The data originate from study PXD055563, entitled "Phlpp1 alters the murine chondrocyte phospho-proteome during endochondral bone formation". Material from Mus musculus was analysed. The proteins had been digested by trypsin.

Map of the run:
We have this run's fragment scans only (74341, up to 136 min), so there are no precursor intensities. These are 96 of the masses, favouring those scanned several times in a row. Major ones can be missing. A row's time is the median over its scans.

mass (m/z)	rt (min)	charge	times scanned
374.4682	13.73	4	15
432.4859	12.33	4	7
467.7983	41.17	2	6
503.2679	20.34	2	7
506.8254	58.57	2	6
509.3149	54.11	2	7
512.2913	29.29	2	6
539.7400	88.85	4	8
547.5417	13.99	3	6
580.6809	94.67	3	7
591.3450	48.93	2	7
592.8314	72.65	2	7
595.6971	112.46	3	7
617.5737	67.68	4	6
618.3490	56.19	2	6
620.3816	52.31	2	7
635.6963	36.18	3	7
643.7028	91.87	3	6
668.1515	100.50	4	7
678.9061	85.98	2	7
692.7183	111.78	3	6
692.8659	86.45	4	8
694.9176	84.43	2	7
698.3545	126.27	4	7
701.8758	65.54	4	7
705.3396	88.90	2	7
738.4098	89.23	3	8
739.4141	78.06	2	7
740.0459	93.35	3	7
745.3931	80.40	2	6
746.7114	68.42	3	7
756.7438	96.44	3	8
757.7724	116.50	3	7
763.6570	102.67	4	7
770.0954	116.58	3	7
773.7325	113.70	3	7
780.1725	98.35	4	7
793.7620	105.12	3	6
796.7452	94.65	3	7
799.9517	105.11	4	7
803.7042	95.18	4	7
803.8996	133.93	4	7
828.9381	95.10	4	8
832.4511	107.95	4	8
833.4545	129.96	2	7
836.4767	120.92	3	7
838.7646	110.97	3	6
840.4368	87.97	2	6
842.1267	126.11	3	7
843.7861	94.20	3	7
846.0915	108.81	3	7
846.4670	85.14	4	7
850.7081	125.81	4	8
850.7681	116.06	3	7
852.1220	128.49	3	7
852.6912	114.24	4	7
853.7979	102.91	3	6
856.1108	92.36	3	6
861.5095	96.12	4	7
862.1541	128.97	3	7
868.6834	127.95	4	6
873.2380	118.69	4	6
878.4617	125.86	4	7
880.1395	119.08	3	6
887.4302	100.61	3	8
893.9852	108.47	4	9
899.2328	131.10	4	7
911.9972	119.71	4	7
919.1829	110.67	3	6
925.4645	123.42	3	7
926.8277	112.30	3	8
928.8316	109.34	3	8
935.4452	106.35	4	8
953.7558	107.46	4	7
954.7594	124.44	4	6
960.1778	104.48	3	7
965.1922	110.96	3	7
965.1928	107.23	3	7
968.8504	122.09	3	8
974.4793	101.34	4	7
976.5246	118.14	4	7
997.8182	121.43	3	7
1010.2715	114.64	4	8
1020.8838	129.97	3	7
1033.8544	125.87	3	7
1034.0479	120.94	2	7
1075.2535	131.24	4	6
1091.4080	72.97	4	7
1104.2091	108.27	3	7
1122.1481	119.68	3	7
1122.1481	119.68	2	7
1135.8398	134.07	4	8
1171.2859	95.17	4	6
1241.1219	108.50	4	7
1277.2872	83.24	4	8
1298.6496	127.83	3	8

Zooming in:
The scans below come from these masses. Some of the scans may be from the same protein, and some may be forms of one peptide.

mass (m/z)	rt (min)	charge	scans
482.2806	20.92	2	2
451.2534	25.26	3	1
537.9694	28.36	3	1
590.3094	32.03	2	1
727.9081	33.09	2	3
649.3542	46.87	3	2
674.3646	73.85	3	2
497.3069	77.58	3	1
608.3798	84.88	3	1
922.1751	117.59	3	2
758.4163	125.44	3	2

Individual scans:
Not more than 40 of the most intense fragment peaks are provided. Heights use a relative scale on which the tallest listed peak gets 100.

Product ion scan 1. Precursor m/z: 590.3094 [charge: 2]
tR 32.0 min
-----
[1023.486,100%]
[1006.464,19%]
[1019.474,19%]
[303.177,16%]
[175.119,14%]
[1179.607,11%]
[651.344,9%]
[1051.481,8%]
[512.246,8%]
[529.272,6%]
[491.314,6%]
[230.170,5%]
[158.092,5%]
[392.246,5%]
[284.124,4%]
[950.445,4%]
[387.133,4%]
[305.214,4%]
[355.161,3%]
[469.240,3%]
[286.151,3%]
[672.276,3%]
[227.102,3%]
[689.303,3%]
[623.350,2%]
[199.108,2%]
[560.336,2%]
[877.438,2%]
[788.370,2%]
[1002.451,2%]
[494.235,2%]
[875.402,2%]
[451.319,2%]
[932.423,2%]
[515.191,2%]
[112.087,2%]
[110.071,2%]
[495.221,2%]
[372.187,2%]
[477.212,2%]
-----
Proposed peptides:
- [TMTpro]-SVC[Carbamidomethyl]PEGAR [very strong, 99%]
Source protein: Epidermal growth factor receptor kinase substrate 8 (Eps8, Q08509)
Fragment ions: imm(R-NH3) 112.09 | y_1-NH3 158.09 | y_1 175.12 | internal PEG 284.12 | y_3-NH3 286.15 | y_3 303.18 | cleaved tag 305.21 | internal PEGA 355.16 | internal C[Carbamidomethyl]PE 387.13 | b_1 392.25 | b_2 491.31 | y_5-NH3 512.25 | y_5 529.27 | a_3 623.35 | b_3 651.34 | y_6-NH3 672.28 | y_6 689.30 | y_7 788.37 | b_5 877.44 | prec 1179.61

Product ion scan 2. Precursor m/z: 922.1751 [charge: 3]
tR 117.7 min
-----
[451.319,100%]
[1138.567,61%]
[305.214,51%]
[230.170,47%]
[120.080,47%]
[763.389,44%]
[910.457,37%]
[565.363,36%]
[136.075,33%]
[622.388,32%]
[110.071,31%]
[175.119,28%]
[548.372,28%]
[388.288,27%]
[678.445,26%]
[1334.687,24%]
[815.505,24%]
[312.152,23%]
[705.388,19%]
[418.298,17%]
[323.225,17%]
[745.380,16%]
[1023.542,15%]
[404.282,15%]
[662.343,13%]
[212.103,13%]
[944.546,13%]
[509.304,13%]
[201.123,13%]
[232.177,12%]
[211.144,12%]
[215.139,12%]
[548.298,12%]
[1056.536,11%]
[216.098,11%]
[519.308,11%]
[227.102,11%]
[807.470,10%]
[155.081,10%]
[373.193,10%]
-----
Proposed peptides:
- [TMTpro]-NENTFLDLTVQQIEHLNK[TMTpro] [very strong, 99%]
Source protein: UTP--glucose-1-phosphate uridylyltransferase (Ugp2, Q91ZJ5)
Fragment ions: imm(H) 110.07 | imm(F) 120.08 | internal TV 201.12 | internal LT 215.14 | internal NT 216.10 | cleaved tag 305.21 | y_1 451.32 | b_2 548.30 | y_2 565.36 | b_3 662.34 | y_3 678.45 | b_4-H2O 745.38 | b_4 763.39 | y_4 815.51 | b_5 910.46 | y_5 944.55 | b_6 1023.54 | b_7 1138.57 | b_9-H2O 1334.69

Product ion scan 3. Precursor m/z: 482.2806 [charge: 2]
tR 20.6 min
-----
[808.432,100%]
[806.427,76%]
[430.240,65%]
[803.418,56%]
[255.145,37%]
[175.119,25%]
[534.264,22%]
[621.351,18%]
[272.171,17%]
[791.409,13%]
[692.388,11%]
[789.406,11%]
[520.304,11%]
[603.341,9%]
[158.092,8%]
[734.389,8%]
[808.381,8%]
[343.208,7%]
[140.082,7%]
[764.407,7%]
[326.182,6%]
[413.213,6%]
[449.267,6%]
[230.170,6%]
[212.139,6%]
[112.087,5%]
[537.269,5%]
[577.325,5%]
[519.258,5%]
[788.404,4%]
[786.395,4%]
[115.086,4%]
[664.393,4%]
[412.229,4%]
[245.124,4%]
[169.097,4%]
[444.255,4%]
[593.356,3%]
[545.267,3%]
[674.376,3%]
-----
Proposed peptides:
- [TMTpro]-GSATAPR [very strong, 99%]
Source protein: Transcriptional repressor p66 alpha (Gatad2a, Q8CHY6)
Fragment ions: imm(R-NH3) 112.09 | y_1-NH3 158.09 | y_1 175.12 | y_2-NH3 255.15 | y_2 272.17 | y_3-NH3 326.18 | y_3 343.21 | y_4 444.26 | b_2 449.27 | b_3 520.30 | a_4 593.36 | b_4-H2O 603.34 | b_4 621.35 | a_5 664.39 | b_5-H2O 674.38 | b_5 692.39

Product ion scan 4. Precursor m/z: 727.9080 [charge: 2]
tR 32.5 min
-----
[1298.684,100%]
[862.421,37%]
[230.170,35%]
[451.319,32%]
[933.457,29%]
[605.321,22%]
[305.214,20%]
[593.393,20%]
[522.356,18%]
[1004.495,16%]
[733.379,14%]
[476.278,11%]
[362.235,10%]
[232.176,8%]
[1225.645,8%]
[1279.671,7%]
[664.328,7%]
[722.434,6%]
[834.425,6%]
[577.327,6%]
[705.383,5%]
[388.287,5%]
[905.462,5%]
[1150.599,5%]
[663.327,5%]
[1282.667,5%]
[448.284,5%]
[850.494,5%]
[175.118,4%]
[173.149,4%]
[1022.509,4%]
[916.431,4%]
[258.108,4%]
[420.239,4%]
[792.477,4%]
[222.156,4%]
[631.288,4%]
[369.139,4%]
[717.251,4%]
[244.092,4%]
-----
Proposed peptides:
- [TMTpro]-GNEQEAAK[TMTpro] [very strong, 99%]
Source protein: Thyroid hormone receptor-associated protein 3 (Thrap3, Q569Z6)
Fragment ions: internal NE 244.09 | internal EQ 258.11 | cleaved tag 305.21 | b_1 362.24 | a_2 448.28 | y_1 451.32 | b_2 476.28 | y_2 522.36 | a_3 577.33 | y_3 593.39 | b_3 605.32 | a_4 705.38 | y_4 722.43 | b_4 733.38 | a_5 834.43 | y_5 850.49 | b_5 862.42 | a_6 905.46 | b_6-NH3 916.43 | b_6 933.46 | b_7 1004.50

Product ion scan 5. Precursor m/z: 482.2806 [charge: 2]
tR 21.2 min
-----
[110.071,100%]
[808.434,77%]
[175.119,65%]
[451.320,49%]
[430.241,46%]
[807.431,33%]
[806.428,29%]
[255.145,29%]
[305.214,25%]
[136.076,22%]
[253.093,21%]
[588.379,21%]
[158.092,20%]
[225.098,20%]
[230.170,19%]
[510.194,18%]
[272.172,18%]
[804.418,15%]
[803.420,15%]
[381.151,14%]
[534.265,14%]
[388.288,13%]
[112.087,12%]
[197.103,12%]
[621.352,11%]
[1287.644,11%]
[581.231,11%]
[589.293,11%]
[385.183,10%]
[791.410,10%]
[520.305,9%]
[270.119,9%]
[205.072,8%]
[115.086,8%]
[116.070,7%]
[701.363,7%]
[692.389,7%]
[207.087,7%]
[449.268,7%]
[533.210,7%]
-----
Same precursor as scan 3. The peaks in common include that scan's b_2, b_3, b_4, b_5, y_1 and y_2.
Proposed peptides:
- [TMTpro]-GSATAPR [strong, 95%]
Source protein: Transcriptional repressor p66 alpha (Gatad2a, Q8CHY6)
Fragment ions: imm(R-NH3) 112.09 | y_1-NH3 158.09 | y_1 175.12 | y_2-NH3 255.15 | y_2 272.17 | cleaved tag 305.21 | b_2 449.27 | b_3 520.31 | b_4 621.35 | b_5 692.39

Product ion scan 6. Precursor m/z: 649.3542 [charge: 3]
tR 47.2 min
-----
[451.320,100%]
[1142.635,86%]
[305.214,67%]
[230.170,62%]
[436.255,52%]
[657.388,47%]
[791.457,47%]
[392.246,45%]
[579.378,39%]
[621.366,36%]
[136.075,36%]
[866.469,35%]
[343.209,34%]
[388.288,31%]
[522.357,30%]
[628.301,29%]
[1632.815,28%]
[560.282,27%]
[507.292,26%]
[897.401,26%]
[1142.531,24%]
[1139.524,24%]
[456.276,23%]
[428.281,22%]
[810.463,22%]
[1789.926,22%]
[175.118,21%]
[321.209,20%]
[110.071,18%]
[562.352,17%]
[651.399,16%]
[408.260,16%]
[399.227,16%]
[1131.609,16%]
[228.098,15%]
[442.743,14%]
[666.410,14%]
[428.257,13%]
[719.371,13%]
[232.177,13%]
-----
Proposed peptides:
- [TMTpro]-SPPATGSAYGSSQK[TMTpro] [very strong, 99%]
Source protein: Thyroid hormone receptor-associated protein 3 (Thrap3, Q569Z6)
Fragment ions: imm(Y) 136.08 | cleaved tag 305.21 | b_1 392.25 | y_1 451.32 | y_2-NH3 562.35 | y_2 579.38 | b_4 657.39 | y_3 666.41 | y_5 810.46

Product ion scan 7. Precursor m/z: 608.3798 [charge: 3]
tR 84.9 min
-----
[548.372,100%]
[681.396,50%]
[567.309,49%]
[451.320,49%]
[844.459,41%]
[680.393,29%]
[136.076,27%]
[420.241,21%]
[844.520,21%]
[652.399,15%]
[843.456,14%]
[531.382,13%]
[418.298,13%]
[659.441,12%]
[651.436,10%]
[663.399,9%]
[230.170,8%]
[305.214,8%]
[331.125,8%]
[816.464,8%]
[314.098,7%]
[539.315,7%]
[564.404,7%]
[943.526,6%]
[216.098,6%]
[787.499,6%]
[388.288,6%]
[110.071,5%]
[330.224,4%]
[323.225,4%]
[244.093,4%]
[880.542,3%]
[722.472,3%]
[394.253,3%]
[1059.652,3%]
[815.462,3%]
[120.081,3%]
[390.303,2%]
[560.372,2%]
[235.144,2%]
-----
Proposed peptides:
- [TMTpro]-LLQQGVGTASIK[TMTpro] [very strong, 99%]
Source protein: Transcriptional repressor p66 alpha (Gatad2a, Q8CHY6)
Fragment ions: cleaved tag 305.21 | a_1 390.30 | b_1 418.30 | y_1 451.32 | b_2 531.38 | y_2 564.40 | y_3 651.44 | b_3 659.44 | y_4 722.47 | b_4 787.50 | b_5 844.52 | y_6 880.54

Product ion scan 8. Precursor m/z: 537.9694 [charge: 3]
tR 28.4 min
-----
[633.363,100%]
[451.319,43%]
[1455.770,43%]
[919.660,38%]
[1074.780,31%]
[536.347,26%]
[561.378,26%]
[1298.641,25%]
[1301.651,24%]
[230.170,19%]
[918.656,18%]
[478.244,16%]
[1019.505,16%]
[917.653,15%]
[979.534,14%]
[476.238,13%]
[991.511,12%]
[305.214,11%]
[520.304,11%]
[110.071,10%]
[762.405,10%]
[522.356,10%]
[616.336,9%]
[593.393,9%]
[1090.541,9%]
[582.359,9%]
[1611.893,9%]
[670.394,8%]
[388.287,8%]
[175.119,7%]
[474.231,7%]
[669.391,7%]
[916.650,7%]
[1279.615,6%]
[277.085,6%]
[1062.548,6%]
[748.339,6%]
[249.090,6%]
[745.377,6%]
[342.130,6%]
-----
Compared with scan 4, this peptide measures about 157.08 Da heavier. Recurring here: scan 4's y_1, y_2 and y_3. Moved by the same mass: that scan's b_2 to 633.36 (b_3 here), b_3 to 762.41 (b_4 here), b_5 to 1019.51 (b_6 here), b_6 to 1090.54 (b_7 here).
Proposed peptides:
- [TMTpro]-RGN[Deamidated]EQEAAK[TMTpro] [very strong, 98%]
Source protein: Thyroid hormone receptor-associated protein 3 (Thrap3, Q569Z6)
Fragment ions: cleaved tag 305.21 | y_1 451.32 | y_2 522.36 | y_3 593.39 | b_3-NH3 616.34 | b_3 633.36 | b_4-NH3 745.38 | b_4 762.41 | y_6 979.53 | a_6 991.51 | b_6 1019.51 | a_7 1062.55 | b_7 1090.54 | prec 1611.89

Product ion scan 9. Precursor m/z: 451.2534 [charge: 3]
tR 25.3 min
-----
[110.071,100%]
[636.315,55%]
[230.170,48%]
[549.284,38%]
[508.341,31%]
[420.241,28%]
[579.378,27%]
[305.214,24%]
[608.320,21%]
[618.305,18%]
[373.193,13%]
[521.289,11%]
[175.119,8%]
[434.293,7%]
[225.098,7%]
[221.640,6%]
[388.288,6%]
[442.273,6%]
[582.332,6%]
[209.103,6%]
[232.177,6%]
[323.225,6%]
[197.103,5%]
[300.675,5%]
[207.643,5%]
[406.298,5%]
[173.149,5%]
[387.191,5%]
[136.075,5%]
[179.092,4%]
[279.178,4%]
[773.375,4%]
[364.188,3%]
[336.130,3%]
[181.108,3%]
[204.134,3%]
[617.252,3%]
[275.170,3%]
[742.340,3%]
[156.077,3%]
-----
Proposed peptides:
- [TMTpro]-DESHAGK[TMTpro] [very strong, 99%]
Source protein: Protein FAM50A (Fam50a, Q9WV03) (or a close relative)
Fragment ions: imm(H) 110.07 | internal HA-CO 181.11 | internal SH-CO 197.10 | internal HA 209.10 | internal SH 225.10 | cleaved tag 305.21 | b_4++ 387.19 | b_1 420.24 | y_1-NH3 434.29 | y_2 508.34 | a_2 521.29 | b_2 549.28 | y_3 579.38 | a_3 608.32 | b_3-H2O 618.31 | b_3 636.32 | b_4 773.38

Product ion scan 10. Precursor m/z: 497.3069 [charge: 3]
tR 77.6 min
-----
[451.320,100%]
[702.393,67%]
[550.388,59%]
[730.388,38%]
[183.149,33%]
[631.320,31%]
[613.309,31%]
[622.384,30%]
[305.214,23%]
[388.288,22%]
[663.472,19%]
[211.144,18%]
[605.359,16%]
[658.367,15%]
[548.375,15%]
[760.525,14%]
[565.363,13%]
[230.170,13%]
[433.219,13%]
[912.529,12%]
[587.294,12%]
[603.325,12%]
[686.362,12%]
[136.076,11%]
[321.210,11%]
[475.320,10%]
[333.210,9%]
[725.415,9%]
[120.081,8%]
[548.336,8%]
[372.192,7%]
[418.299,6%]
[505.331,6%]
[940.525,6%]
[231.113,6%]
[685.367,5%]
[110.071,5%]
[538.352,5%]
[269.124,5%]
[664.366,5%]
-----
Proposed peptides:
- REFPTVPLVK[TMTpro] [very strong, 99%]
Source protein: UTP--glucose-1-phosphate uridylyltransferase (Ugp2, Q91ZJ5)
Fragment ions: imm(F) 120.08 | internal PL-CO 183.15 | internal PL 211.14 | b_2-NH3 269.12 | cleaved tag 305.21 | b_3 433.22 | y_1 451.32 | y_2 550.39 | a_5 603.33 | b_5-H2O 613.31 | b_5 631.32 | y_3 663.47 | a_6 702.39 | b_6 730.39 | y_4 760.53 | a_8 912.53 | b_8 940.53

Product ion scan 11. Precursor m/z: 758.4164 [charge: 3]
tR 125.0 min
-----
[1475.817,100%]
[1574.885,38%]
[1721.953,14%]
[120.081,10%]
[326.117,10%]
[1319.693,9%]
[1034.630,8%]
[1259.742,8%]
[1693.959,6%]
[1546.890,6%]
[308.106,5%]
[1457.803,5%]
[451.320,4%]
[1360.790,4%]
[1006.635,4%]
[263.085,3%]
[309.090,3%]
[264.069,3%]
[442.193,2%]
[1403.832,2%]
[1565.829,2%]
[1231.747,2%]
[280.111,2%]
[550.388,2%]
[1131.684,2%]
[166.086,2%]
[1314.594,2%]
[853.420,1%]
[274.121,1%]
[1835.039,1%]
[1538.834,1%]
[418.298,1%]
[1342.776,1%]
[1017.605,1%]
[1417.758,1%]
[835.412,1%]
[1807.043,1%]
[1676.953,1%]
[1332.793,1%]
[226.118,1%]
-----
Proposed peptides:
- [TMTpro]-LRPLSYPQTDVFLIC[Carbamidomethyl]F [very strong, 99%]
Source protein: Ras-related C3 botulinum toxin substrate 1 (Rac1, P63001) (or a close relative)
Fragment ions: imm(F) 120.08 | y_1 166.09 | internal PQ 226.12 | internal IC[Carbamidomethyl] 274.12 | y_2-H2O 308.11 | y_2 326.12 | b_1 418.30 | internal PQTD 442.19 | a_6 1006.64 | b_6-NH3 1017.61 | b_6 1034.63 | b_7 1131.68 | a_8 1231.75 | b_8 1259.74 | a_9 1332.79 | b_9-H2O 1342.78 | b_9 1360.79 | b_10-H2O 1457.80 | b_10 1475.82 | a_11 1546.89 | b_11 1574.89 | a_12 1693.96 | b_12 1721.95 | a_13 1807.04 | b_13 1835.04

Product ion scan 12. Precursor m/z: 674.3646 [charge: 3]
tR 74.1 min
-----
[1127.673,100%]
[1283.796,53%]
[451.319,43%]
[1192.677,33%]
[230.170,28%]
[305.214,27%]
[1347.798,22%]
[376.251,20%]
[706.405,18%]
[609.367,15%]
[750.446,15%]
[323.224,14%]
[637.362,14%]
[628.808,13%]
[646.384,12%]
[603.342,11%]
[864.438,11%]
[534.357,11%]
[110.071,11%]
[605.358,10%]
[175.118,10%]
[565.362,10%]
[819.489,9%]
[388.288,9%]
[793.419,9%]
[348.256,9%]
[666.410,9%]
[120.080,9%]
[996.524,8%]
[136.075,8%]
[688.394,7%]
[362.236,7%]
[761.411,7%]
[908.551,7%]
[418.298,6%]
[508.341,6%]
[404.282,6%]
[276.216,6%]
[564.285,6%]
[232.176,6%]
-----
Proposed peptides:
- [TMTpro]-RC[Carbamidomethyl]EFVMEVTNK[TMTpro] [very strong, 99%]
Source protein: UTP--glucose-1-phosphate uridylyltransferase (Ugp2, Q91ZJ5)
Fragment ions: imm(F) 120.08 | cleaved tag 305.21 | y_1 451.32 | b_6++ 564.29 | y_2 565.36 | b_7++ 628.81 | y_3 666.41 | b_5 996.52

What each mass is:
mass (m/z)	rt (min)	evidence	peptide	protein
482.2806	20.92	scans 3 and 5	[TMTpro]-GSATAPR	Gatad2a
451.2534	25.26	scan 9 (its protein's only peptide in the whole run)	[TMTpro]-DESHAGK[TMTpro]	Fam50a (or a close relative) (rests on one peptide)
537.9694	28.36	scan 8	[TMTpro]-RGN[Deamidated]EQEAAK[TMTpro]	Thrap3
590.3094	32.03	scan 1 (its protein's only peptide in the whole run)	[TMTpro]-SVC[Carbamidomethyl]PEGAR	Eps8 (rests on one peptide)
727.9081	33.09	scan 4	[TMTpro]-GNEQEAAK[TMTpro]	Thrap3
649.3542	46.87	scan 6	[TMTpro]-SPPATGSAYGSSQK[TMTpro]	Thrap3
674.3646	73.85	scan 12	[TMTpro]-RC[Carbamidomethyl]EFVMEVTNK[TMTpro]	Ugp2
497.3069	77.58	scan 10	REFPTVPLVK[TMTpro]	Ugp2
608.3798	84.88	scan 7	[TMTpro]-LLQQGVGTASIK[TMTpro]	Gatad2a
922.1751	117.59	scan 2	[TMTpro]-NENTFLDLTVQQIEHLNK[TMTpro]	Ugp2
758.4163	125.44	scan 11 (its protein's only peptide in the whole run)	[TMTpro]-LRPLSYPQTDVFLIC[Carbamidomethyl]F	Rac1 (or a close relative) (rests on one peptide)

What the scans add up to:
- Scans 2, 10 and 12: 3 peptides of UTP--glucose-1-phosphate uridylyltransferase (Ugp2, Q91ZJ5). These scans cover residues 134-151, 275-285 and 422-431 of its 508 residues.
- Scans 3, 5 and 7: 2 peptides of Transcriptional repressor p66 alpha (Gatad2a, Q8CHY6). These scans cover residues 474-485 and 530-536 of its 629 residues.
- Scans 4, 6 and 8: 3 peptides of Thyroid hormone receptor-associated protein 3 (Thrap3, Q569Z6). These scans cover residues 320-333 and 657-665 of its 951 residues.